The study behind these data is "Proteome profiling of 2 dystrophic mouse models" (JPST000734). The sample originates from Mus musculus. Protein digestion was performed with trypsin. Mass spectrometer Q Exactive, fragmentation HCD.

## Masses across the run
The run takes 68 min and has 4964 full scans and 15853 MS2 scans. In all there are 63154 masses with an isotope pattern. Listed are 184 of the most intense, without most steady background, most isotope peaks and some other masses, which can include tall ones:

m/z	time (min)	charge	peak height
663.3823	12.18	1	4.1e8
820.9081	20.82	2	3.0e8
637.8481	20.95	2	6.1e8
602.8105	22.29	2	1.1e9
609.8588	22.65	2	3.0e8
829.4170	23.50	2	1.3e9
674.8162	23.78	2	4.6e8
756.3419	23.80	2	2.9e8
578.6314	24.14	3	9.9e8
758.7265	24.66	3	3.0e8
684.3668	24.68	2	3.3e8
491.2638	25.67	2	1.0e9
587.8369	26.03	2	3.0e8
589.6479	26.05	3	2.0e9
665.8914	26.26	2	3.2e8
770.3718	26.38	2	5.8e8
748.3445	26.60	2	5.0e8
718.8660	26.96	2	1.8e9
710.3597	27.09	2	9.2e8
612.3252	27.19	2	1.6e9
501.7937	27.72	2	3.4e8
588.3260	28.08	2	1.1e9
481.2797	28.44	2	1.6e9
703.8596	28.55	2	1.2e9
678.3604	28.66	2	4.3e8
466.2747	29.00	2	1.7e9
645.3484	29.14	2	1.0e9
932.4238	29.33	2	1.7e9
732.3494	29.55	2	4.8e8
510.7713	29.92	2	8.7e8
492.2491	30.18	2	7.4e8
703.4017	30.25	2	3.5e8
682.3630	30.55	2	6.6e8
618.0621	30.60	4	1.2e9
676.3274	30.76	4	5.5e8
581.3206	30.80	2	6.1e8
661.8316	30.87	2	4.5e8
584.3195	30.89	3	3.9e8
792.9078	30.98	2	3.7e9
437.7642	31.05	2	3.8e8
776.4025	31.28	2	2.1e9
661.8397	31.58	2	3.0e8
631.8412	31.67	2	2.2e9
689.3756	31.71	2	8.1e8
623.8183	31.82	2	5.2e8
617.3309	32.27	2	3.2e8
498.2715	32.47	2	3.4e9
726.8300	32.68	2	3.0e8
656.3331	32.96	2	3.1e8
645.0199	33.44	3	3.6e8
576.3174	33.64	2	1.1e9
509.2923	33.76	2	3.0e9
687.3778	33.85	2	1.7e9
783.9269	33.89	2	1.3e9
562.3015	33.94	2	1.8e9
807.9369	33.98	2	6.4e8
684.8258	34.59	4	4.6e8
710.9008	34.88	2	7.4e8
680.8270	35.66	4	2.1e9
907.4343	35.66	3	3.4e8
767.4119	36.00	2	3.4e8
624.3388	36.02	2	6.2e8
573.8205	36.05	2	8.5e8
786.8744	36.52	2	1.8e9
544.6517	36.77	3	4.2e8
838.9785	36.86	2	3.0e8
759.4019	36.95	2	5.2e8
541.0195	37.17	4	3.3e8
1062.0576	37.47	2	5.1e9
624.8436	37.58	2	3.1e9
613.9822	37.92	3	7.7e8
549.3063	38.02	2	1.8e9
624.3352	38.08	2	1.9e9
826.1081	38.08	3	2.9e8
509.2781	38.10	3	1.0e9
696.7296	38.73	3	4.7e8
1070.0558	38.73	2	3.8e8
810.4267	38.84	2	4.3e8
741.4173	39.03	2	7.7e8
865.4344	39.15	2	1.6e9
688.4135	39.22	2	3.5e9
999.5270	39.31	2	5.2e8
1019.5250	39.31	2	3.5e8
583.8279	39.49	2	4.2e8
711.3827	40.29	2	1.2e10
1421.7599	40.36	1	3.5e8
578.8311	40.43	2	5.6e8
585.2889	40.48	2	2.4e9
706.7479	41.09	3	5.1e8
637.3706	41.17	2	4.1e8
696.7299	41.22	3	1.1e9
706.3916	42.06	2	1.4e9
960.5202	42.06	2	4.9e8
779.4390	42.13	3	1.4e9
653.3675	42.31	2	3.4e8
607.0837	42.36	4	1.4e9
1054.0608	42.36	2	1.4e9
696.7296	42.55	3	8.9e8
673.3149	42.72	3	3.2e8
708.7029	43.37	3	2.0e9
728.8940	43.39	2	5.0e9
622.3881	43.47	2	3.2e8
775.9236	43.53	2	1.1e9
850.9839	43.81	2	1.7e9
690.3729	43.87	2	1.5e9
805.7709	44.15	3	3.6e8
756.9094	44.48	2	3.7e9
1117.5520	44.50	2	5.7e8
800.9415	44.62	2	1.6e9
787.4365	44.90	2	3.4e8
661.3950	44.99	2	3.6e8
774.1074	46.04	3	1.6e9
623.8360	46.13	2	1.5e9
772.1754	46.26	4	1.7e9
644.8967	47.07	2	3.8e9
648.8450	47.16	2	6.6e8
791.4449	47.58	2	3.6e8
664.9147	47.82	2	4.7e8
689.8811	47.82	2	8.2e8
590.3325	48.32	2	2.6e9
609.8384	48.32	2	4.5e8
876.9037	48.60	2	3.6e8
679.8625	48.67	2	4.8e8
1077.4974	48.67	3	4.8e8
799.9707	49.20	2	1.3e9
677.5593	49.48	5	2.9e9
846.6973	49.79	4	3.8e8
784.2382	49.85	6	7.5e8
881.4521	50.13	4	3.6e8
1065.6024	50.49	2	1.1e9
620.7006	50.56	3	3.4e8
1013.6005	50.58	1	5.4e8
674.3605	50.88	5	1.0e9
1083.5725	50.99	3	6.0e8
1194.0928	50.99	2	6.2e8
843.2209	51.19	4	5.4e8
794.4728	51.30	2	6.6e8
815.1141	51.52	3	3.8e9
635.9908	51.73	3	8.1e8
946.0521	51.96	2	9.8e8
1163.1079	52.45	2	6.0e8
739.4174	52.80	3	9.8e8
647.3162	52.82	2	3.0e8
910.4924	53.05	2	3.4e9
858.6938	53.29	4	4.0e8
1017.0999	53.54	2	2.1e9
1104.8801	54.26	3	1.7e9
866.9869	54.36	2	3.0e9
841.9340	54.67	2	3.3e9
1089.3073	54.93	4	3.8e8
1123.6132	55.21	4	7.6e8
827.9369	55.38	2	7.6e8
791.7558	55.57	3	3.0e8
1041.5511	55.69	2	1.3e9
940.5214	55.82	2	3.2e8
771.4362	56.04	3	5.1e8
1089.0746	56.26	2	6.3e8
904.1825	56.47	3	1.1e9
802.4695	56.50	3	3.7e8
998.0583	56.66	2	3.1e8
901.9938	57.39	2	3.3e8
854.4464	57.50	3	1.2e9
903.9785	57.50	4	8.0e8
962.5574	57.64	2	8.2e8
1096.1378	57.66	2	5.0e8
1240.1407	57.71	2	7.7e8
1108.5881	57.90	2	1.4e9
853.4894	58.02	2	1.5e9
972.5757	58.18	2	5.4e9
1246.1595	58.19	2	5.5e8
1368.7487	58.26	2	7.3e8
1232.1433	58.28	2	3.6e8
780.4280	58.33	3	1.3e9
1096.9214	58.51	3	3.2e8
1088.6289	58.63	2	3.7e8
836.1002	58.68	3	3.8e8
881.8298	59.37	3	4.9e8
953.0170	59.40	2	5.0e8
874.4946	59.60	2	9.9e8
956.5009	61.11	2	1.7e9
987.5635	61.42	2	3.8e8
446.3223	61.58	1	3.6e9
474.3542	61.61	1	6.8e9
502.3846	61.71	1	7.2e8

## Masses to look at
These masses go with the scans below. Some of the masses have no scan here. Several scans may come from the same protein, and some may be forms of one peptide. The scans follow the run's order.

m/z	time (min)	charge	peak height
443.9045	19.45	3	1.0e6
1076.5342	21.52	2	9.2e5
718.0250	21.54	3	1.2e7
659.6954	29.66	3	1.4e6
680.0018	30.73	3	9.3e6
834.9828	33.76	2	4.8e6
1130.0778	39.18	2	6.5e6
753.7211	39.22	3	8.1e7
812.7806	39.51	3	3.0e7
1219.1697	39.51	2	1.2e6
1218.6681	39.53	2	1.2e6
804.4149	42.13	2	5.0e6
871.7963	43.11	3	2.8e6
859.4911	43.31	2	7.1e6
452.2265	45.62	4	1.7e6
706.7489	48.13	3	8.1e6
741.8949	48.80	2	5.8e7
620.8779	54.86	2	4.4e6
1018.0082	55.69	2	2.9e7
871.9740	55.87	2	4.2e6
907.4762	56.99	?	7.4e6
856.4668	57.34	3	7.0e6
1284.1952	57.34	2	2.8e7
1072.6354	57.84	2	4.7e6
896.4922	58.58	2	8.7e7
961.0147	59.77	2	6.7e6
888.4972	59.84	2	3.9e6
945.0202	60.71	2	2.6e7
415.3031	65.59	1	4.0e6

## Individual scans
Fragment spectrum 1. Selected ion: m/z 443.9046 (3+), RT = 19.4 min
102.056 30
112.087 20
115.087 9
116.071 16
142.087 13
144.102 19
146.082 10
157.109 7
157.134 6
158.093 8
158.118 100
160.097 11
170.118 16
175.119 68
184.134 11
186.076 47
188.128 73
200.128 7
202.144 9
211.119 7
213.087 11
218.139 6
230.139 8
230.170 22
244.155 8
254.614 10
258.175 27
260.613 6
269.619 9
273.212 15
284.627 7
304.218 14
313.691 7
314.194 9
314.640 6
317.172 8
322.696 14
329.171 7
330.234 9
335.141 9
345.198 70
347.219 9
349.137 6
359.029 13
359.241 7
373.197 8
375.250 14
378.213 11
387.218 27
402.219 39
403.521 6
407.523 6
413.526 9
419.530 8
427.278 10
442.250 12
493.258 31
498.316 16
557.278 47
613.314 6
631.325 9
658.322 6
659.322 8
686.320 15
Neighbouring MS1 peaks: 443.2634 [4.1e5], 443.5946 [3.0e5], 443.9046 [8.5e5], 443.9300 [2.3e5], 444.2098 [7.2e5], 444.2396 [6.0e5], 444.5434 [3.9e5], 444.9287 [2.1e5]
Peak identities:
b1	345.20
y1	175.12
b3	557.28
y8++	493.26
imm(E)	102.06
y6++	387.22
y4++	258.18
whole tag	230.17
imm(R-NH3)	112.09
y4-NH3	498.32
b4	686.32
y5++	322.70
b2	442.25
y6-H2O++	378.21
y3-NH3	427.28
y2-NH3	314.19
y1-NH3	158.09
y1-H2O	157.11
y5-H2O++	313.69
y8+++	329.17
a4	658.32
Best hit: (+229.16)-DPDEEALRR (99%)
Protein: LIM domain-binding protein 3 (Ldb3, Q9JKS4)

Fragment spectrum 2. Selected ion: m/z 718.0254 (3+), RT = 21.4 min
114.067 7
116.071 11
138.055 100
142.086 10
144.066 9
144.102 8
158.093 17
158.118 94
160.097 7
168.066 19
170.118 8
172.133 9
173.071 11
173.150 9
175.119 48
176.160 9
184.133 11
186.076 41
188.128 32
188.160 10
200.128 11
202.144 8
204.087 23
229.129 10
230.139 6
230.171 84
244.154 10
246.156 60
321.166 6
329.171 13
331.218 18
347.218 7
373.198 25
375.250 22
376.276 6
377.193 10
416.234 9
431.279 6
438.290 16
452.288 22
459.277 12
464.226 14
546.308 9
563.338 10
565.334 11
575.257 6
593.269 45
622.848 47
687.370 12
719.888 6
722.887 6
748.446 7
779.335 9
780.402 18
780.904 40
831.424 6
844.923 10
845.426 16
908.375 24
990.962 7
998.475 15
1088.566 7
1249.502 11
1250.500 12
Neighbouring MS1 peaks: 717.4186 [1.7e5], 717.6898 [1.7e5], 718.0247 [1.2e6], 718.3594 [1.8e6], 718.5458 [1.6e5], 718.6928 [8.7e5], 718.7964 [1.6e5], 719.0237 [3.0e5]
Peak identities:
whole tag	230.17
y2	246.16
y1	175.12
b7++	622.85
y4	593.27
y7	908.38
b4++	452.29
b1	331.22
b10++	780.40
y1-NH3	158.09
b11++ isotope	845.43
y3	464.23
y10 isotope	1250.50
b8++	687.37
b2	459.28
b6++	565.33
y10	1249.50
y2-NH3	229.13
b11++	844.92
b3	546.31
y6	779.34
y4-H2O	575.26
b9++	722.89
a2	431.28
Best hit: (+229.16)-TQSK(+229.16)PEDEADEW(+31.99)AR (90%)
Protein: LIM domain-binding protein 3 (Ldb3, Q9JKS4)

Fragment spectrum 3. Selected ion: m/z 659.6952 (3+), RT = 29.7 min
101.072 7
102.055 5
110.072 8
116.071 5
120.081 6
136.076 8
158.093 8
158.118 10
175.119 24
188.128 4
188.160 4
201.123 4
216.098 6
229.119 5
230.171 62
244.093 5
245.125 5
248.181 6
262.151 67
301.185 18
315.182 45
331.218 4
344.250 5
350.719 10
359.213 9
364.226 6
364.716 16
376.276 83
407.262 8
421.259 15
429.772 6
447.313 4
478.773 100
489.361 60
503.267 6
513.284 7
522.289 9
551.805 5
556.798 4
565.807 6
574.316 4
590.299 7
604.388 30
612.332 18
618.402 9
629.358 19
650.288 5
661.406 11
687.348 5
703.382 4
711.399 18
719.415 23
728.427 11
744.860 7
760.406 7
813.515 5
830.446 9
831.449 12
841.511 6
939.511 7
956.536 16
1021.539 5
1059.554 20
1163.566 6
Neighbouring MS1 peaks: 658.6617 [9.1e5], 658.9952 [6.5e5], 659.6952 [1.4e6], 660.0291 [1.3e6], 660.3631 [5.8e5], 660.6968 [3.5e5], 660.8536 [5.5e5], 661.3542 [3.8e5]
Peak identities:
b7++	478.77
y1	376.28
whole tag	230.17
y2	489.36
b4++	315.18
y3	604.39
y4	719.42
b4	629.36
b4-NH3	612.33
b5-NH3	711.40
b7	956.54
b5++	364.72
b6++	421.26
b5	728.43
b8++	522.29
y5-NH3	830.45
imm(Q)	101.07
b8-H2O++	513.28
b7-NH3	939.51
b12++	744.86
b9++	565.81
b6	841.51
internal SQ	216.10
internal EV	229.12
b11++	687.35
a6	813.52
y7	1021.54
imm(E)	102.06
internal QD	244.09
b9-H2O++	556.80
internal EV-CO	201.12
Best hit: (+229.16)-RGGEVLDSSQDDIK(+229.16) (99%)
Protein: ATP-dependent clpX-like chaperone, mitochondrial (Clpx, Q9JHS4)

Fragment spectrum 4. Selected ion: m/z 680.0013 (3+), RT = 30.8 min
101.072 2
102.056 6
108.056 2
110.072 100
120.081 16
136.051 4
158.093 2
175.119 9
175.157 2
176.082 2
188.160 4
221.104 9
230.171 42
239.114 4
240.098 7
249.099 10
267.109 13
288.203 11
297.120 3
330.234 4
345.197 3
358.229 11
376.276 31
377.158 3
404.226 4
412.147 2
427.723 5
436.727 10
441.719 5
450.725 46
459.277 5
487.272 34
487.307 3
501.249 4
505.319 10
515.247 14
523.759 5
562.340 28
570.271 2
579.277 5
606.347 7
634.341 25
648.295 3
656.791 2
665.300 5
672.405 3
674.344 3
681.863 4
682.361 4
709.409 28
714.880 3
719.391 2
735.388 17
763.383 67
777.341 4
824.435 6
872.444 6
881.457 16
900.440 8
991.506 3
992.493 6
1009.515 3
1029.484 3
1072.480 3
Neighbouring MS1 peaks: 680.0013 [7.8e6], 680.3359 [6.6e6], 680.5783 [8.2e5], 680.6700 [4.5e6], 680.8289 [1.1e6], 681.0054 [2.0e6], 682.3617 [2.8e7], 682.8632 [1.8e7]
Peak identities:
imm(H)	110.07
b4	763.38
b5++	450.73
whole tag	230.17
b2	487.27
y1	376.28
y3	562.34
y4	709.41
b3	634.34
a4	735.39
imm(F)	120.08
y6	881.46
b6++	515.25
internal EH	267.11
b1	358.23
y2	505.32
internal EH-H2O	249.10
b5	900.44
a3	606.35
y5	824.44
y7-NH3	992.49
imm(E)	102.06
a5	872.44
b5-H2O++	441.72
b7++	579.28
a2	459.28
b9++	665.30
a1	330.23
internal EH-CO	239.11
y7	1009.52
b6	1029.48
y7-H2O	991.51
y2-H2O	487.31
b9-NH3++	656.79
imm(Q)	101.07
b7-H2O++	570.27
Best hit: (+229.16)-QEFEHEQGDFGEK(+229.16) (99%)
Protein: Laminin subunit alpha-4 (Lama4, P97927)

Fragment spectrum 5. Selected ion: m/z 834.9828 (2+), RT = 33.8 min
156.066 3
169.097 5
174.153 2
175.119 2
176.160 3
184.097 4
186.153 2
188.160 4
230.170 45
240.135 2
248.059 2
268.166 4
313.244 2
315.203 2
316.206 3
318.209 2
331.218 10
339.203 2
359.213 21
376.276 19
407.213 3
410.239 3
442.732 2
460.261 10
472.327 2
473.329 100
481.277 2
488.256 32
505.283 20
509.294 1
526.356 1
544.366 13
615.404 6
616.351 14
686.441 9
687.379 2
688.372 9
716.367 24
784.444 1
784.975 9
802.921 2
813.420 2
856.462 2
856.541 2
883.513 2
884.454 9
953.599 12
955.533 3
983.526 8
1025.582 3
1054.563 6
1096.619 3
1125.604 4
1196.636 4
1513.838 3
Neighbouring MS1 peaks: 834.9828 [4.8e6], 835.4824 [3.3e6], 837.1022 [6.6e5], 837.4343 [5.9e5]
Peak identities:
y2	473.33
whole tag	230.17
b2	488.26
b3	716.37
b1	359.21
y1	376.28
y3	544.37
y8	953.60
a2	460.26
a1	331.22
y5	686.44
a3	688.37
b5	884.45
b6	983.53
y4	615.40
b7	1054.56
internal PA	169.10
b8	1125.60
internal PAV	268.17
b9	1196.64
internal PAVAA	410.24
a6	955.53
a5	856.46
internal PAVA	339.20
internal PAVAAA	481.28
b5++	442.73
b4	813.42
internal AAP	240.14
y7	856.54
y3-H2O	526.36
Best hit: (+229.16)-EEK(+100.02)PAVAAAPK(+229.16) (90%)
Protein: Alpha-crystallin B chain (Cryab, P23927)

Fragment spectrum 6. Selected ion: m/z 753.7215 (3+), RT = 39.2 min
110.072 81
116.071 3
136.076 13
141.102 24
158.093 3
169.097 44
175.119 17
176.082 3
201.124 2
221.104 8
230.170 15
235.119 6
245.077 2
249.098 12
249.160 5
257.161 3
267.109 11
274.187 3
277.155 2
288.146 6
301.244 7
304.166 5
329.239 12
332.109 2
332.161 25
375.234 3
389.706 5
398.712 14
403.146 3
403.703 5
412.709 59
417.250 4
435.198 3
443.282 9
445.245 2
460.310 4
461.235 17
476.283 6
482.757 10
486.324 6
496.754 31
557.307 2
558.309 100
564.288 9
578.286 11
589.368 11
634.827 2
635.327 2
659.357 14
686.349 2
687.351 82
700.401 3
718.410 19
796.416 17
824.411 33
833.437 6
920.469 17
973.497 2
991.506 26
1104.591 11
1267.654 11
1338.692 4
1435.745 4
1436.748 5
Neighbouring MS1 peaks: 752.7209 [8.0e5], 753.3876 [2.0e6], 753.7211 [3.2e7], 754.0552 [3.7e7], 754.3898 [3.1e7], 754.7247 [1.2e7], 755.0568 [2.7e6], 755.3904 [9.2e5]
Peak identities:
b3	558.31
b4	687.35
imm(H)	110.07
b5++	412.71
internal PA	169.10
b5	824.41
b7++	496.75
y9	991.51
internal PAY	332.16
internal PA-CO	141.10
y6	718.41
y8	920.47
y1	175.12
b6++	461.24
a5	796.42
whole tag	230.17
a4	659.36
imm(Y)	136.08
b1	329.24
internal EH-H2O	249.10
y10	1104.59
y5	589.37
y11	1267.65
b8++	578.29
internal EH	267.11
b2	443.28
a1	301.24
y7	833.44
y4	476.28
internal HP	235.12
b5-H2O++	403.70
internal YL-CO	249.16
y13 isotope	1436.75
y12	1338.69
y13	1435.75
y6-H2O	700.40
y1-NH3	158.09
y2-NH3	257.16
internal ASDE	403.15
internal EHPA	435.20
y3	375.23
y2	274.19
internal DE	245.08
b9++ isotope	635.33
y9-H2O	973.50
b9++	634.83
internal SDE	332.11
internal TV	201.12
internal PAYL	445.25
internal YL	277.16
Best hit: (+229.16)-VNDEHPAYLASDEITTVR (99%)
Protein: Dynamin-like GTPase OPA1, mitochondrial (Opa1, P58281)

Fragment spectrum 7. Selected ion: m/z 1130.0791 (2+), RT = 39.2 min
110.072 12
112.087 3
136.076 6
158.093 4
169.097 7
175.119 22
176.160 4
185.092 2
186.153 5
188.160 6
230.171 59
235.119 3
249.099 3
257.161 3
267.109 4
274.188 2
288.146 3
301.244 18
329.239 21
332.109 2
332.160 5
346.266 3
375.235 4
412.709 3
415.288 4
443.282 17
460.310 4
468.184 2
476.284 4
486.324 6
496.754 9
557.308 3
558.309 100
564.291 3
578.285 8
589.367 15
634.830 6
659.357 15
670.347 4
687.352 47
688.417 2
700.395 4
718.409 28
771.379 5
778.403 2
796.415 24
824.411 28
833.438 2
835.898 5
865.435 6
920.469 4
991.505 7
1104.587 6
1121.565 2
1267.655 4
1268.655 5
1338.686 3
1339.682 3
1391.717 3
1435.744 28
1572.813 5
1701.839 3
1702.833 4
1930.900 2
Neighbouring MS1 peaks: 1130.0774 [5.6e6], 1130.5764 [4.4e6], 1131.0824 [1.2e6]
Same neutral mass as scan 6, at another charge and at about the same time. Shared peaks include that scan's y6, y7, y8, y9, y10, y11, y12 and y13.
Peak identities:
b3	558.31
whole tag	230.17
b4	687.35
y6	718.41
b5	824.41
y13	1435.74
a5	796.42
y1	175.12
b1	329.24
a1	301.24
b2	443.28
a4	659.36
y5	589.37
imm(H)	110.07
internal PA	169.10
y9	991.51
imm(Y)	136.08
b9++	634.83
y10	1104.59
internal PAY	332.16
b12++	771.38
b9	1268.66
b13++	835.90
y14	1572.81
y8	920.47
y1-NH3	158.09
internal EH	267.11
b10++	670.35
a2	415.29
y3	375.24
y6-H2O	700.40
y4	476.28
y11	1267.66
y15 isotope	1702.83
internal HP	235.12
b10	1339.68
y2-NH3	257.16
y12	1338.69
imm(R-NH3)	112.09
y15	1701.84
internal EH-H2O	249.10
parent-NH3++	1121.57
y7	833.44
y2	274.19
y17	1930.90
internal SDE	332.11
Best hit: (+229.16)-VNDEHPAYLASDEITTVR (99%)
Protein: Dynamin-like GTPase OPA1, mitochondrial (Opa1, P58281)

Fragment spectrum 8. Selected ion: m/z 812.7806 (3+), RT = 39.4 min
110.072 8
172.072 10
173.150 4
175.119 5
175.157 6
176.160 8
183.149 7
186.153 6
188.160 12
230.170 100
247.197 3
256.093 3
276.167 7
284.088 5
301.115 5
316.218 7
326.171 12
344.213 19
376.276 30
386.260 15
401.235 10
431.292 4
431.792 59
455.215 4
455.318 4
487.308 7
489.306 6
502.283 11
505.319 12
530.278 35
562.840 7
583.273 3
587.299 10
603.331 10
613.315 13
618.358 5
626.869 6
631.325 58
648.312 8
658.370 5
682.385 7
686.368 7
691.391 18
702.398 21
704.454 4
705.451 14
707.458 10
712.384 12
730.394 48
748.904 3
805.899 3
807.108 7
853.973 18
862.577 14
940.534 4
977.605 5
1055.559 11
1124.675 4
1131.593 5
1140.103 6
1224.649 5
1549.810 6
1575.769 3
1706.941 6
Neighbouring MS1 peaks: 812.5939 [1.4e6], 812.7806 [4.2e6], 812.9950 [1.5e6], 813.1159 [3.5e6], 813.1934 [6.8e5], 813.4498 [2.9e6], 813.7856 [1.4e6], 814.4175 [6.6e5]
Peak identities:
whole tag	230.17
y3++	431.79
b4	631.33
b5	730.39
b3	530.28
y1	376.28
a5	702.40
b1	344.21
y7++	691.39
y10++	853.97
y3	862.58
b4-H2O	613.32
internal PID	326.17
b5-H2O	712.38
y2	505.32
b8	1055.56
a3	502.28
a4	603.33
b2	401.24
parent-NH3+++	807.11
y2-H2O	487.31
y5++	562.84
y7-H2O++	682.39
a1	316.22
y6++	626.87
y10	1706.94
y4++	489.31
y4	977.61
y6-NH3++	618.36
y5	1124.68
internal PIDE	455.22
b7	940.53
y8++	748.90
internal PIDEQ	583.27
Best hit: (+229.16)-NGETVPIDEQFDK(+229.16)EK(+229.16) (99%)
Protein: Kinesin-1 heavy chain (Kif5b, Q61768)

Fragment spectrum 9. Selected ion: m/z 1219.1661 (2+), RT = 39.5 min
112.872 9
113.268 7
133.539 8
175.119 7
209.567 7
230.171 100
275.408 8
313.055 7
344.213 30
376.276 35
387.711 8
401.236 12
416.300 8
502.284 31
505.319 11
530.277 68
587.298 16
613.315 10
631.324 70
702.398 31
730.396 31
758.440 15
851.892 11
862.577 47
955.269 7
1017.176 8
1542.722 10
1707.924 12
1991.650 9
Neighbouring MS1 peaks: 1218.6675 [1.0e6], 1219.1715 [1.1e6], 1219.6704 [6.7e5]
Peak identities:
whole tag	230.17
b4	631.32
b3	530.28
y3	862.58
y1	376.28
a3	502.28
b5	730.40
a5	702.40
b1	344.21
b2	401.24
y2	505.32
b4-H2O	613.32
Best hit: (+229.16)-NGETVPIDEQFDK(+229.16)EK(+229.16) isolated at M+1 (75%) or (+229.16)-NGETVPIDEQ(+0.98)FDK(+229.16)EK(+229.16) (20%)
Either deamidation, or the instrument picked a heavier isotope.
Protein: Kinesin-1 heavy chain (Kif5b, Q61768)

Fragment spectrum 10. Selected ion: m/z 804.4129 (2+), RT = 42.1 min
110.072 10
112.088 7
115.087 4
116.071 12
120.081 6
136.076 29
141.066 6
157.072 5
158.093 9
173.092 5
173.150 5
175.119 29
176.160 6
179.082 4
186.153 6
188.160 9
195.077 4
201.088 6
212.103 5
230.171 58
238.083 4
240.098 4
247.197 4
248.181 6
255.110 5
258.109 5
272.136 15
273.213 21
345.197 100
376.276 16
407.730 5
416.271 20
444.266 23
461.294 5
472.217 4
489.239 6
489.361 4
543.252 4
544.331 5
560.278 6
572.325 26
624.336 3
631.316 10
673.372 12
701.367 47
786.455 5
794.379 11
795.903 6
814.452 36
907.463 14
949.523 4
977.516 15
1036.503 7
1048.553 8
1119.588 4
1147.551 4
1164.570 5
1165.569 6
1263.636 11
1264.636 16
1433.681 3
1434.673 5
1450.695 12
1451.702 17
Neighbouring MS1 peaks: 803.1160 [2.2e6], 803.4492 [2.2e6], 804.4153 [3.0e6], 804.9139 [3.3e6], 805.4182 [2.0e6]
Peak identities:
b1	345.20
whole tag	230.17
b4	701.37
b5	814.45
imm(Y)	136.08
y1	175.12
b3	572.33
b2	444.27
a2	416.27
y11 isotope	1264.64
y2-NH3	272.14
b6	977.52
y8	907.46
a4	673.37
y7	794.38
y11	1263.64
y6	631.32
y1-NH3	158.09
b7	1048.55
imm(R-NH3)	112.09
y9	1036.50
y4	489.24
internal GE(+14.02)	201.09
y10 isotope	1165.57
parent-NH3++	795.90
y5	560.28
a3	544.33
internal QE	258.11
a5	786.46
internal GE(+14.02)-CO	173.09
y10	1164.57
y5-NH3	543.25
y4-NH3	472.22
a6	949.52
b8	1119.59
internal QE-H2O	240.10
Best hit: (+229.16)-DVQELYAAGE(+14.02)NR (90%)
Protein: Annexin A11 (Anxa11, P97384)

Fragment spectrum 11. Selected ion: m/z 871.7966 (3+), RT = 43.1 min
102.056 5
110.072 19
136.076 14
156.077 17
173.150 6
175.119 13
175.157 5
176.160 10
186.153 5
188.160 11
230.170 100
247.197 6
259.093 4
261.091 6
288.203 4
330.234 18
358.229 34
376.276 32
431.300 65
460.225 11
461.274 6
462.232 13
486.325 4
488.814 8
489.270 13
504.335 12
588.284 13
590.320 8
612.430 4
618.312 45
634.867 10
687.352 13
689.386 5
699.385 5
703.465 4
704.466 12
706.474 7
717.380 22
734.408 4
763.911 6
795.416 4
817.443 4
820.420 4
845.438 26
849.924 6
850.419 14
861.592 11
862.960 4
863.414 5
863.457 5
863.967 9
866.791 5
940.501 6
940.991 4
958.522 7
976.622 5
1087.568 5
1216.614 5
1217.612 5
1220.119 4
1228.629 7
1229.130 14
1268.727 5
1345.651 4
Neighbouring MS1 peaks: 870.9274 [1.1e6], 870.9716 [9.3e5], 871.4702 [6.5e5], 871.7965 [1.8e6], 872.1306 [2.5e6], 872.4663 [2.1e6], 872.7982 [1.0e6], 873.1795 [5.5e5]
Peak identities:
whole tag	230.17
y3++	431.30
b3	618.31
b1	358.23
y1	376.28
b5	845.44
b4	717.38
a1	330.23
imm(Y)	136.08
b2	489.27
y2	504.34
y3	861.59
y6++	634.87
a3	590.32
y4++	488.81
b6	958.52
internal ME	261.09
y8++	763.91
a2	461.27
b7	1087.57
imm(E)	102.06
y4	976.62
a4	689.39
y7++	699.39
b8 isotope	1217.61
y6	1268.73
b8	1216.61
a5	817.44
b9	1345.65
y2-H2O	486.33
internal EE	259.09
Best hit: (+229.16)-QMEVQLEEEYEDK(+229.16)QK(+229.16) (99%)
Protein: Unconventional myosin-XVIIIa (Myo18a, A0A4Y5WWJ7)

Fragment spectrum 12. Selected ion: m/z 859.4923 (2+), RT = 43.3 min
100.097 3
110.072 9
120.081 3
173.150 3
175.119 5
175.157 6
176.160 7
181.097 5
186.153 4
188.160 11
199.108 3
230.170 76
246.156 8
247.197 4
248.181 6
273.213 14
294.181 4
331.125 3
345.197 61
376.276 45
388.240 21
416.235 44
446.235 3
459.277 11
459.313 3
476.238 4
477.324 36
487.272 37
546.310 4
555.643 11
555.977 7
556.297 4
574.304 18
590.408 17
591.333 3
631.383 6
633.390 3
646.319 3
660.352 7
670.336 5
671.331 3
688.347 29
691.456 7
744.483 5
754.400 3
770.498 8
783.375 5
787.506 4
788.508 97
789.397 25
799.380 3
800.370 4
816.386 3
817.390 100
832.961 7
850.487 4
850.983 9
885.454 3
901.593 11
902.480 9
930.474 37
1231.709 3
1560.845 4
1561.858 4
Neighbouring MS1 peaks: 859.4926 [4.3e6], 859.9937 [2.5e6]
Peak identities:
b6	817.39
y5	788.51
whole tag	230.17
b1	345.20
y1	376.28
b2	416.24
b7	930.47
b3	487.27
y2	477.32
b5	688.35
a6	789.40
a2	388.24
b4	574.30
y3	590.41
a3	459.28
y6	901.59
a7	902.48
parent-NH3++	850.98
y5-H2O	770.50
y4	691.46
a5	660.35
b5-H2O	670.34
internal PT-H2O	181.10
b4-H2O	556.30
parent-H2O++	850.49
a4	546.31
b6-NH3	800.37
b6-H2O	799.38
internal PT	199.11
y2-H2O	459.31
y9	1231.71
internal SNE	331.13
Best hit: (+229.16)-DAASNEIPTLTK(+229.16) (99%)
Protein: Reticulon-4 (Rtn4, Q99P72)

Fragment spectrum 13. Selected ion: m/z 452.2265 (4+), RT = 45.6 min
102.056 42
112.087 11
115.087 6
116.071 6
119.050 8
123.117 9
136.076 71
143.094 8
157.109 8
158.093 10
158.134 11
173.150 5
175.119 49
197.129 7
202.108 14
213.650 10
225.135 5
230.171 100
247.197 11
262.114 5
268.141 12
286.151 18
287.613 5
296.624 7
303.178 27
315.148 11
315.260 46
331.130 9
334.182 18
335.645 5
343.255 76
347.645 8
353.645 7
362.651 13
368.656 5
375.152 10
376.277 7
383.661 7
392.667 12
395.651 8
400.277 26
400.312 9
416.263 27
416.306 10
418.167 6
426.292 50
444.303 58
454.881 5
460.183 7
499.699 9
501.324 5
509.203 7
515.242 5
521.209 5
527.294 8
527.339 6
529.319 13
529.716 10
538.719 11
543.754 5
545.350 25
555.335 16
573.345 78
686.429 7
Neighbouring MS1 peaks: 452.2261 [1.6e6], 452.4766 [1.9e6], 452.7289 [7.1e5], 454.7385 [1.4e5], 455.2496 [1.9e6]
Peak identities:
whole tag	230.17
b3	573.35
b1	343.26
imm(Y)	136.08
b2	444.30
b2-H2O	426.29
y1	175.12
a1	315.26
imm(E)	102.06
y3	416.26
y2	303.18
a3	545.35
y2-NH3	286.15
b3-H2O	555.34
imm(R-NH3)	112.09
y1-NH3	158.09
internal EGTS	375.15
a2	416.31
y1-H2O	157.11
b4	686.43
y5++	335.65
Best hit: (+229.16)-ITEIYEGTSEIQR with a calcium ion in place of two protons (+37.947 Da) (unlocalised) (90%)
Protein: Short-chain specific acyl-CoA dehydrogenase, mitochondrial (Acads, Q07417)

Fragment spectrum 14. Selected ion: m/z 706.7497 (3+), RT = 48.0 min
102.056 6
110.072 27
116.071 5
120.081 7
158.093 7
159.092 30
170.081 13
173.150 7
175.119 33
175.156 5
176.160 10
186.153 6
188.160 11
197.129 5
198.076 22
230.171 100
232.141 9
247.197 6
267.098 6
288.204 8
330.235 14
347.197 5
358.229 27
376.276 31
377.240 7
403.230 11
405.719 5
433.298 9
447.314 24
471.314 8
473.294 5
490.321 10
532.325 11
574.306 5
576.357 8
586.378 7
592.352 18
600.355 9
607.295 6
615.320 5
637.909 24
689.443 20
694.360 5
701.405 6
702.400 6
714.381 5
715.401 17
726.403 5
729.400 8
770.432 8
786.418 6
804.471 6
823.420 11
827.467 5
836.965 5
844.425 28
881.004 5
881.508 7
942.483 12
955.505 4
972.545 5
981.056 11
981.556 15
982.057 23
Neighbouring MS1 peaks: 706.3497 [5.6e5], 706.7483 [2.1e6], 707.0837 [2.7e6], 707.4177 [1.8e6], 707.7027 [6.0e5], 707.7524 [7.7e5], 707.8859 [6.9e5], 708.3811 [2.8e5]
Peak identities:
whole tag	230.17
y1	376.28
b5	844.43
b1	358.23
y2	447.31
y7++	637.91
y4	689.44
b8++	715.40
a1	330.24
b3	600.36
b2	471.31
b4	729.40
y3	576.36
y11++ isotope	881.51
internal DIK(+229.16)	586.38
imm(E)	102.06
a4	701.41
y5	804.47
y11++	881.00
b10-H2O++	827.47
Best hit: (+229.16)-QLEEDIK(+229.16)DLEAK(+229.16) (99%)
Protein: Phosphatidylinositol-3,5-bisphosphate 3-phosphatase MTMR6 (Mtmr6, Q8VE11)

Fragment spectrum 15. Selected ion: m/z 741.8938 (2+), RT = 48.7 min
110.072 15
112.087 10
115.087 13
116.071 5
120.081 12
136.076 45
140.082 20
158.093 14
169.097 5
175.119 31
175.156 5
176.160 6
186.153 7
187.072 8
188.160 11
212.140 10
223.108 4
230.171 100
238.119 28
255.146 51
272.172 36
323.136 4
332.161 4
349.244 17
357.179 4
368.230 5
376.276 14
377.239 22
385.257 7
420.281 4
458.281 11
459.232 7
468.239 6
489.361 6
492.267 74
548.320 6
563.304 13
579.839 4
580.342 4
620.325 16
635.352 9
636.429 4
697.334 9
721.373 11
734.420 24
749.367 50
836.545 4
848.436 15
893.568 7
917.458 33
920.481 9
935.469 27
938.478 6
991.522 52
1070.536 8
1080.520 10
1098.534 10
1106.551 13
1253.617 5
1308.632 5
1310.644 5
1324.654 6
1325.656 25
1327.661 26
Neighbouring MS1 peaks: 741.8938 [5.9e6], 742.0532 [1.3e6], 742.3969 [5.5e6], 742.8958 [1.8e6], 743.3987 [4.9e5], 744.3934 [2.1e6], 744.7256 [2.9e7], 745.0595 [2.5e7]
Peak identities:
whole tag	230.17
b2	492.27
y9	991.52
y2-NH3	255.15
b5	749.37
imm(Y)	136.08
y2	272.17
b7-H2O	917.46
y1	175.12
b7	935.47
y6	734.42
b1	377.24
a1	349.24
b4	620.33
b6	848.44
y1-NH3	158.09
y10	1106.55
b3	563.30
imm(F)	120.08
a5	721.37
b8-H2O	1080.52
b8	1098.53
imm(R-NH3)	112.09
y5	635.35
y8	920.48
a8	1070.54
internal DA	187.07
y3	385.26
y4	548.32
y3-NH3	368.23
internal AGEV	357.18
Best hit: (+229.16)-FDAGEVSYLPR (99%)
Protein: Myogenesis-regulating glycosidase (Myorg, Q69ZQ1)

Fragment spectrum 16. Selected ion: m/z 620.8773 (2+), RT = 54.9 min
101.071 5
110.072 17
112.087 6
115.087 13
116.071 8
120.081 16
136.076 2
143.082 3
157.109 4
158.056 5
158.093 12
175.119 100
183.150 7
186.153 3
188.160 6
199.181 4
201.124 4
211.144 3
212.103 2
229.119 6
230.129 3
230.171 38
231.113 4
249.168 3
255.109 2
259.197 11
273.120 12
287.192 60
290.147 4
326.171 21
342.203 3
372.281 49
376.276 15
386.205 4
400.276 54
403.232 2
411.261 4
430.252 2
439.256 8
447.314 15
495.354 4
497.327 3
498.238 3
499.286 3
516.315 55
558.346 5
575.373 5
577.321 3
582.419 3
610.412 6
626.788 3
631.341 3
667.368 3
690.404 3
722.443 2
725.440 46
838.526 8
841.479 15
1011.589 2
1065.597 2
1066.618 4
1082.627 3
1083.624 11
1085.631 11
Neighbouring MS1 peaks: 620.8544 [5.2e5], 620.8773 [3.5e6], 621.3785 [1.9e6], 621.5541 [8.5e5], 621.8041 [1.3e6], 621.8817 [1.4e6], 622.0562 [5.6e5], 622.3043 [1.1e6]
Peak identities:
y1	175.12
b1	287.19
y4	516.32
b2	400.28
a2	372.28
b5	725.44
whole tag	230.17
internal PLD	326.17
y7	841.48
y1-NH3	158.09
y2-NH3	273.12
a1	259.20
internal IPLD	439.26
b6	838.53
internal IP-CO	183.15
imm(R-NH3)	112.09
internal LD	229.12
b4	610.41
y1-H2O	157.11
internal LD-CO	201.12
y3-NH3	386.21
y2	290.15
y5	631.34
internal LDL	342.20
internal PLDLLD	667.37
internal IP	211.14
y4-NH3	499.29
a4	582.42
b3	497.33
y3	403.23
Best hit: (+229.16)-GIPLDLLDR (90%) or (+229.16)-GIPIDLLDR (5%)
I/L variants: identical fragment masses.
Protein: RuvB-like 1 (Ruvbl1, P60122) (or a close relative)

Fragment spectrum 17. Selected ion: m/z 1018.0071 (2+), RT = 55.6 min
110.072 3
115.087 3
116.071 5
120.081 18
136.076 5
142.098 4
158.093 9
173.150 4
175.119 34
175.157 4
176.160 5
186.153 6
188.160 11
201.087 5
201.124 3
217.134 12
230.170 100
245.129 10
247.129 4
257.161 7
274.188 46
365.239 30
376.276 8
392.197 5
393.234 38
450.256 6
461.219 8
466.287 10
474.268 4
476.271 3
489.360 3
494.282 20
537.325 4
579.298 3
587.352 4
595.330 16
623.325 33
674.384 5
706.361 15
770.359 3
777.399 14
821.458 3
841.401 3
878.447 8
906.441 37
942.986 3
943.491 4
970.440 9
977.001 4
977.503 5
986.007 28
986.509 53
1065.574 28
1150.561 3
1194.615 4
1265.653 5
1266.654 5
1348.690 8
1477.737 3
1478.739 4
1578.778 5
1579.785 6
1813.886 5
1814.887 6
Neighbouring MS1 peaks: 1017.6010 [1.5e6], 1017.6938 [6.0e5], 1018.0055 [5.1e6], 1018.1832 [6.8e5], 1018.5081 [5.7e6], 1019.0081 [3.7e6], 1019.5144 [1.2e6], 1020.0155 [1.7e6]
Peak identities:
whole tag	230.17
parent-CH4SO++ isotope	986.51
y2	274.19
b1	393.23
b6-CH4SO	906.44
y1	175.12
b3	623.33
a1	365.24
parent-CH4SO++	986.01
y9	1065.57
b2	494.28
imm(F)	120.08
a3	595.33
b4-CH4SO	706.36
b5-CH4SO	777.40
internal PF-CO	217.13
internal PF	245.13
a2	466.29
y1-NH3	158.09
b6	970.44
y12-CH4SO	1348.69
y2-NH3	257.16
y14-CH4SO isotope	1579.79
y14-CH4SO	1578.78
internal PFF	392.20
y6	674.38
imm(Y)	136.08
y11 isotope	1266.65
internal AE	201.09
y11	1265.65
y5	587.35
y13-CH4SO isotope	1478.74
y4	474.27
y10	1194.62
y13-CH4SO	1477.74
internal SL	201.12
y7	821.46
b8-CH4SO	1150.56
b5	841.40
b2-H2O	476.27
b4	770.36
Best hit: (+229.16)-YTEM(+15.99)AEPFFSLAEVR (99%)
Protein: Myogenesis-regulating glycosidase (Myorg, Q69ZQ1)

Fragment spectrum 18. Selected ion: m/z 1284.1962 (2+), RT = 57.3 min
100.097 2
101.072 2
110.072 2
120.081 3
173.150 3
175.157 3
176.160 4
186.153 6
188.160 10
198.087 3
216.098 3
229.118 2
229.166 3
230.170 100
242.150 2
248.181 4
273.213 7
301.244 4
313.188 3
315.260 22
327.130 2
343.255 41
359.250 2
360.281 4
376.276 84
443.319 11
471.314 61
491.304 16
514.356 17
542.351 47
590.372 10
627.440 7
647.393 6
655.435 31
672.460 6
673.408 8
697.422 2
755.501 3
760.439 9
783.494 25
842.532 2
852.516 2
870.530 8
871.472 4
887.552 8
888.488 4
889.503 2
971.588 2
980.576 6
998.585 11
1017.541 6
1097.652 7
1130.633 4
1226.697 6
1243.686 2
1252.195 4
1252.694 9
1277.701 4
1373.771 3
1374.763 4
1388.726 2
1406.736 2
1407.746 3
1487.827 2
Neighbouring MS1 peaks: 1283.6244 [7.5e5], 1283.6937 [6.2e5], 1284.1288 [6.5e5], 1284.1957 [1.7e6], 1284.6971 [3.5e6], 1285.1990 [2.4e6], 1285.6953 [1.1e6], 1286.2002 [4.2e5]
Peak identities:
whole tag	230.17
y1	376.28
b2	471.31
b3	542.35
b1	343.26
b4	655.44
b5	783.49
a1	315.26
a3	514.36
y2	491.30
b7	998.59
a2	443.32
y3	590.37
parent-CH4SO++ isotope	1252.69
y5-CH4SO	760.44
b6	870.53
y4-CH4SO	673.41
a4	627.44
b8	1097.65
b9	1226.70
b7-H2O	980.58
y7-CH4SO	1017.54
y8-CH4SO	1130.63
parent-CH4SO++	1252.20
b10 isotope	1374.76
y9-CH4SO	1277.70
b10	1373.77
internal QS	216.10
imm(F)	120.08
y10-CH4SO isotope	1407.75
internal QAL	313.19
a5	755.50
internal QS-H2O	198.09
y10-CH4SO	1406.74
internal LQ	242.15
a6	842.53
internal VE	229.12
y1-NH3	359.25
b6-H2O	852.52
imm(Q)	101.07
Best hit: (+229.16)-LQALQSQVEFLEQSM(+15.99)VDK(+229.16) (99%)
Protein: Unconventional myosin-XVIIIa (Myo18a, A0A4Y5WWJ7)

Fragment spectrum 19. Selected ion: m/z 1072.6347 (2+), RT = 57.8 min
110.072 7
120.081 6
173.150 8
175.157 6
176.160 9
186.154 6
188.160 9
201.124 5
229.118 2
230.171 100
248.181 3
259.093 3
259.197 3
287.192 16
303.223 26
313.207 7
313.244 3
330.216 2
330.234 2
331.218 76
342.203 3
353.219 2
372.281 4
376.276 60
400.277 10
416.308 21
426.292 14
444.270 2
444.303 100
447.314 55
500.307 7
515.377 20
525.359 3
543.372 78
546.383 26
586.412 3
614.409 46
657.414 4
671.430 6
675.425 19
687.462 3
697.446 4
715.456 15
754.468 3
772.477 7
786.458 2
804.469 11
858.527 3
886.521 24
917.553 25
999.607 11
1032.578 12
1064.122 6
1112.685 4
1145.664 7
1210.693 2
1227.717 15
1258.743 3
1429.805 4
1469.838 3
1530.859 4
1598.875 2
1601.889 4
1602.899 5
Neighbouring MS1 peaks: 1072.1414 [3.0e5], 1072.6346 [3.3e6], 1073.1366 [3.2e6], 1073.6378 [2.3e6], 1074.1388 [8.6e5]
Peak identities:
b2	444.30
whole tag	230.17
b3	543.37
b1	331.22
y1	376.28
y2	447.31
b4	614.41
y3	546.38
a1	303.22
y6	917.55
b7	886.52
a2	416.31
a3	515.38
y4	675.43
b10	1227.72
b5	715.46
b2-H2O	426.29
y7	1032.58
b8	999.61
y5	804.47
y8	1145.66
b6	772.48
parent-NH3++	1064.12
y13 isotope	1602.90
internal LD-CO	201.12
b9	1112.69
b5-H2O	697.45
y13	1601.89
y4-H2O	657.41
y11	1429.81
y12	1530.86
a4	586.41
a5	687.46
internal EE	259.09
internal LLD	342.20
a7	858.53
y9	1258.74
b6-H2O	754.47
b12	1469.84
b3-H2O	525.36
internal LD	229.12
y5-H2O	786.46
b10-NH3	1210.69
b13	1598.88
Best hit: (+229.16)-TLVATGNLLDLEEVAK(+229.16) (99%)
Protein: Low density lipoprotein receptor adapter protein 1 (Ldlrap1, Q8C142)

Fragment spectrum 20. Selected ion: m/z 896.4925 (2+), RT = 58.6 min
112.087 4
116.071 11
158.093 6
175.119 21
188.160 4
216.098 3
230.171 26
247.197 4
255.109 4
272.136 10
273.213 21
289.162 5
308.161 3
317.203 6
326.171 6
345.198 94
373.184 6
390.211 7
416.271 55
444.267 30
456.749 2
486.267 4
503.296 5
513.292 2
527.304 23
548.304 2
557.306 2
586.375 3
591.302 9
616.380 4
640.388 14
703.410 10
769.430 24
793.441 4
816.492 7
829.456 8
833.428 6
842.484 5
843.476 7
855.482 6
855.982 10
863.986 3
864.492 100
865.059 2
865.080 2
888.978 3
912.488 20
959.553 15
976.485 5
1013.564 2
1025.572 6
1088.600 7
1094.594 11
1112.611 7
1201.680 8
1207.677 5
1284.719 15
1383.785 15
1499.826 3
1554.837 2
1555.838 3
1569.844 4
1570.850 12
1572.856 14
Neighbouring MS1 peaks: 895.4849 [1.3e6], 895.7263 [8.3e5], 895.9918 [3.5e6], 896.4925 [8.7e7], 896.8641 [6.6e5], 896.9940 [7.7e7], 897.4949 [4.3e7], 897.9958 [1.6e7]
Peak identities:
parent-CH4SO++	864.49
b1	345.20
a2	416.27
b2	444.27
whole tag	230.17
b5-CH4SO	769.43
b3-CH4SO	527.30
y1	175.12
b6-CH4SO	912.49
y12-CH4SO	1383.79
y8	959.55
y11-CH4SO	1284.72
b4-CH4SO	640.39
y2-NH3	272.14
y6	703.41
b3	591.30
y10	1201.68
y3	390.21
y7	816.49
y9	1088.60
b8-CH4SO	1112.61
y3-NH3	373.18
a1	317.20
y1-NH3	158.09
b7-CH4SO	1025.57
b5	833.43
b6	976.49
y2	289.16
y4	503.30
y4-NH3	486.27
imm(R-NH3)	112.09
y5	616.38
internal TN	216.10
Best hit: (+229.16)-DVM(+15.99)LEE(+14.02)LSLLTNR (90%)
Protein: Myozenin-1 (Myoz1, Q9JK37)

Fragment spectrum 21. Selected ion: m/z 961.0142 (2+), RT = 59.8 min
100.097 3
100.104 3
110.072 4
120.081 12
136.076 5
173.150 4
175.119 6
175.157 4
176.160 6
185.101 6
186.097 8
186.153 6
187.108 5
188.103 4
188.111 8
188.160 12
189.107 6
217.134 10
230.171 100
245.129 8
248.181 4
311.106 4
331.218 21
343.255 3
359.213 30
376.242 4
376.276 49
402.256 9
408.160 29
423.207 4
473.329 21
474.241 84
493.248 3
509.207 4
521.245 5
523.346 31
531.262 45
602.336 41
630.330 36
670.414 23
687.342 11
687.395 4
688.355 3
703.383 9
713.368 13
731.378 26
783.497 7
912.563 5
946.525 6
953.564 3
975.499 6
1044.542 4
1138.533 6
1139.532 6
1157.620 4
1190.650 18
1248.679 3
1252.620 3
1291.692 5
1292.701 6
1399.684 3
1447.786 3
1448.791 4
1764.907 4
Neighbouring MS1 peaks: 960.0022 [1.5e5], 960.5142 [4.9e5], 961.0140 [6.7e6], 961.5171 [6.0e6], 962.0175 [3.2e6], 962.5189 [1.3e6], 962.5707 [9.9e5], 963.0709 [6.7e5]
Peak identities:
whole tag	230.17
b2	474.24
y1	376.28
b3	531.26
a4	602.34
b4	630.33
y2	523.35
b1	359.21
internal PFM(+31.99)	408.16
b5	731.38
y3	670.41
a1	331.22
y7	1190.65
b5-H2O	713.37
imm(F)	120.08
internal PF-CO	217.13
a5	703.38
internal PF	245.13
y4	783.50
b8 isotope	1139.53
b7	975.50
y8 isotope	1292.70
y5	946.53
b8	1138.53
internal PFM(+31.99)I	521.25
y8	1291.69
internal TPFM(+31.99)	509.21
y10 isotope	1448.79
internal FM(+31.99)	311.11
y10	1447.79
Best hit: (+229.16)-EDGVTPFM(+31.99)IFFK(+229.16) (90%)
Protein: Translationally-controlled tumor protein (Tpt1, P63028)

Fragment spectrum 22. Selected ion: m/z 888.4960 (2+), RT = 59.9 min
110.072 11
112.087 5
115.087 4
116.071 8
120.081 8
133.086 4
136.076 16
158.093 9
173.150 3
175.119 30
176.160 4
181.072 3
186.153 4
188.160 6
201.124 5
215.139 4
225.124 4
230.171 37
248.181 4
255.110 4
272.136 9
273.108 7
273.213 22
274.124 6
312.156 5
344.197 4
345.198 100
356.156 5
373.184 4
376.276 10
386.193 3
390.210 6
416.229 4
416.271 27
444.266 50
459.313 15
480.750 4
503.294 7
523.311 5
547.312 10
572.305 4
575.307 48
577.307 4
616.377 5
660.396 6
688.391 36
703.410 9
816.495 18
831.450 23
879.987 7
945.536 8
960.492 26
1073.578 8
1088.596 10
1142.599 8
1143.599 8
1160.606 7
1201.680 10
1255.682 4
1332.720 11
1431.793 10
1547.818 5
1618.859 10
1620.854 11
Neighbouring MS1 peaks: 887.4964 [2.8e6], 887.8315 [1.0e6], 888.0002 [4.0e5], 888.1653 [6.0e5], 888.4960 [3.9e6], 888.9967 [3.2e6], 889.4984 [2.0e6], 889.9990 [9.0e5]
Relative to scan 20, the neutral mass is about 15.99 Da lighter. The peaks in common include that scan's y1, y3, y4, y5, y6, y7, y9 and y10. Shifted by that mass: that scan's b3 to 575.31, b6 to 960.49.
Peak identities:
b1	345.20
b2	444.27
b3	575.31
whole tag	230.17
b4	688.39
y1	175.12
a2	416.27
b6	960.49
b5	831.45
y7	816.50
y11	1332.72
y9	1088.60
y12	1431.79
y10	1201.68
a3	547.31
y1-NH3	158.09
y2-NH3	272.14
y6	703.41
y8	945.54
b8-H2O isotope	1143.60
b8-H2O	1142.60
b7	1073.58
internal E(+14.02)E	273.11
y4	503.29
parent-NH3++	879.99
b8	1160.61
a4	660.40
y3	390.21
y5	616.38
imm(R-NH3)	112.09
internal LS	201.12
internal LT	215.14
y3-NH3	373.18
b9-H2O	1255.68
internal LE(+14.02)E	386.19
Best hit: (+229.16)-DVMLE(+14.02)ELSLLTNR (90%)
Protein: Myozenin-1 (Myoz1, Q9JK37)

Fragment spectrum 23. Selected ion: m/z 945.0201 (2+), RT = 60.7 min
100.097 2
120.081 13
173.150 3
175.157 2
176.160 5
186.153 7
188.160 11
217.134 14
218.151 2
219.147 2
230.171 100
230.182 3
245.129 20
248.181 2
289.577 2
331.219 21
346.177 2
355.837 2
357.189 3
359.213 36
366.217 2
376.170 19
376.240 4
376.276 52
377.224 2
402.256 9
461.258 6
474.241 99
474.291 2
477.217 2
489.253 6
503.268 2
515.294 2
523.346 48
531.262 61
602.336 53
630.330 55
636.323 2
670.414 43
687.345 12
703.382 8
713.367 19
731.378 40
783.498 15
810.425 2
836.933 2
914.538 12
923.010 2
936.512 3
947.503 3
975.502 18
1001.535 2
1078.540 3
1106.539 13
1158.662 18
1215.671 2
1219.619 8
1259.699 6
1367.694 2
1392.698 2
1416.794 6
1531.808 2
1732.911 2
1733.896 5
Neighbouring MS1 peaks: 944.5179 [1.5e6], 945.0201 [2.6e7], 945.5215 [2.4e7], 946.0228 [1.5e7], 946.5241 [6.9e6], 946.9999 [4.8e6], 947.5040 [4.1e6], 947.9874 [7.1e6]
Compared with scan 21, this peptide measures about 31.99 Da lighter. The peaks in common include that scan's b3, b4, b5, b7, y1, y2, y3 and y4. Shifted by that mass: that scan's b8 to 1106.54, y5 to 914.54, y7 to 1158.66, y8 to 1259.70.
Peak identities:
whole tag	230.17
b2	474.24
b3	531.26
b4	630.33
a4	602.34
y1	376.28
y2	523.35
y3	670.41
b5	731.38
b1	359.21
a1	331.22
internal PF	245.13
internal PFM	376.17
b5-H2O	713.37
y7	1158.66
b7	975.50
y4	783.50
internal PF-CO	217.13
imm(F)	120.08
b8	1106.54
y5	914.54
b9	1219.62
a5	703.38
internal PFMI	489.25
y8	1259.70
parent-NH3++	936.51
a8	1078.54
a7	947.50
internal TPF	346.18
a3	503.27
internal TPFM	477.22
internal PFMIF	636.32
b6-H2O	810.43
Best hit: (+229.16)-EDGVTPFMIFFK(+229.16) (99%)
Protein: Translationally-controlled tumor protein (Tpt1, P63028)

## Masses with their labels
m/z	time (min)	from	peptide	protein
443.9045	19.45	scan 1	(+229.16)-DPDEEALRR	Ldb3
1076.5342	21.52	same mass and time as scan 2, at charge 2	(+229.16)-TQSK(+229.16)PEDEADEW(+31.99)AR	Ldb3
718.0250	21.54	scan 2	(+229.16)-TQSK(+229.16)PEDEADEW(+31.99)AR	Ldb3
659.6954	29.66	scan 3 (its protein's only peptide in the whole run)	(+229.16)-RGGEVLDSSQDDIK(+229.16)	Clpx (rests on one peptide)
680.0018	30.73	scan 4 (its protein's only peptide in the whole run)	(+229.16)-QEFEHEQGDFGEK(+229.16)	Lama4 (rests on one peptide)
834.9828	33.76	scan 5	(+229.16)-EEK(+100.02)PAVAAAPK(+229.16)	Cryab
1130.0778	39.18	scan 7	(+229.16)-VNDEHPAYLASDEITTVR	Opa1
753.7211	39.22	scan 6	(+229.16)-VNDEHPAYLASDEITTVR	Opa1
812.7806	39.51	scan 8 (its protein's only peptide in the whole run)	(+229.16)-NGETVPIDEQFDK(+229.16)EK(+229.16)	Kif5b (rests on one peptide)
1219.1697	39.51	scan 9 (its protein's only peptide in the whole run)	(+229.16)-NGETVPIDEQFDK(+229.16)EK(+229.16) isolated at M+1 (uncertain)	Kif5b (rests on one peptide)
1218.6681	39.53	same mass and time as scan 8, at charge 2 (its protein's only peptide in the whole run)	(+229.16)-NGETVPIDEQFDK(+229.16)EK(+229.16)	Kif5b (rests on one peptide)
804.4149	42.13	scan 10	(+229.16)-DVQELYAAGE(+14.02)NR	Anxa11
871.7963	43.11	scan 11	(+229.16)-QMEVQLEEEYEDK(+229.16)QK(+229.16)	Myo18a
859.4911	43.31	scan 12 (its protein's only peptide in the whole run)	(+229.16)-DAASNEIPTLTK(+229.16)	Rtn4 (rests on one peptide)
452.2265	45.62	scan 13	(+229.16)-ITEIYEGTSEIQR + a calcium ion in place of two protons (+37.947 Da) (site open)	Acads
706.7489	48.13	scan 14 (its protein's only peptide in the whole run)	(+229.16)-QLEEDIK(+229.16)DLEAK(+229.16)	Mtmr6 (rests on one peptide)
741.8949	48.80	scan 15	(+229.16)-FDAGEVSYLPR	Myorg
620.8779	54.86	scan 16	(+229.16)-GIPLDLLDR	Ruvbl1 (or a close relative)
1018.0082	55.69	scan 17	(+229.16)-YTEM(+15.99)AEPFFSLAEVR	Myorg
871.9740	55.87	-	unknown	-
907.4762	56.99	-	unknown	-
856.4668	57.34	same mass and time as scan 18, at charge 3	(+229.16)-LQALQSQVEFLEQSM(+15.99)VDK(+229.16)	Myo18a
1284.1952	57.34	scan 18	(+229.16)-LQALQSQVEFLEQSM(+15.99)VDK(+229.16)	Myo18a
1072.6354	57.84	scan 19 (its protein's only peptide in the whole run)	(+229.16)-TLVATGNLLDLEEVAK(+229.16)	Ldlrap1 (rests on one peptide)
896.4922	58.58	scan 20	(+229.16)-DVM(+15.99)LEE(+14.02)LSLLTNR	Myoz1
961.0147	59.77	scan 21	(+229.16)-EDGVTPFM(+31.99)IFFK(+229.16)	Tpt1
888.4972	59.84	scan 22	(+229.16)-DVMLE(+14.02)ELSLLTNR	Myoz1
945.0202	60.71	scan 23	(+229.16)-EDGVTPFMIFFK(+229.16)	Tpt1
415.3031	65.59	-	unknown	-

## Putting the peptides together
- Scans 1 and 2: 2 peptides of LIM domain-binding protein 3 (Ldb3, Q9JKS4). These scans cover residues 249-262 and 286-294 of its 723 residues.
- Scans 11 and 18: 2 peptides of Unconventional myosin-XVIIIa (Myo18a, A0A4Y5WWJ7). These scans cover residues 1577-1591 and 1764-1781 of its 2409 residues.
- Scans 15 and 17: 2 peptides of Myogenesis-regulating glycosidase (Myorg, Q69ZQ1). These scans cover residues 461-471 and 489-503 of its 716 residues.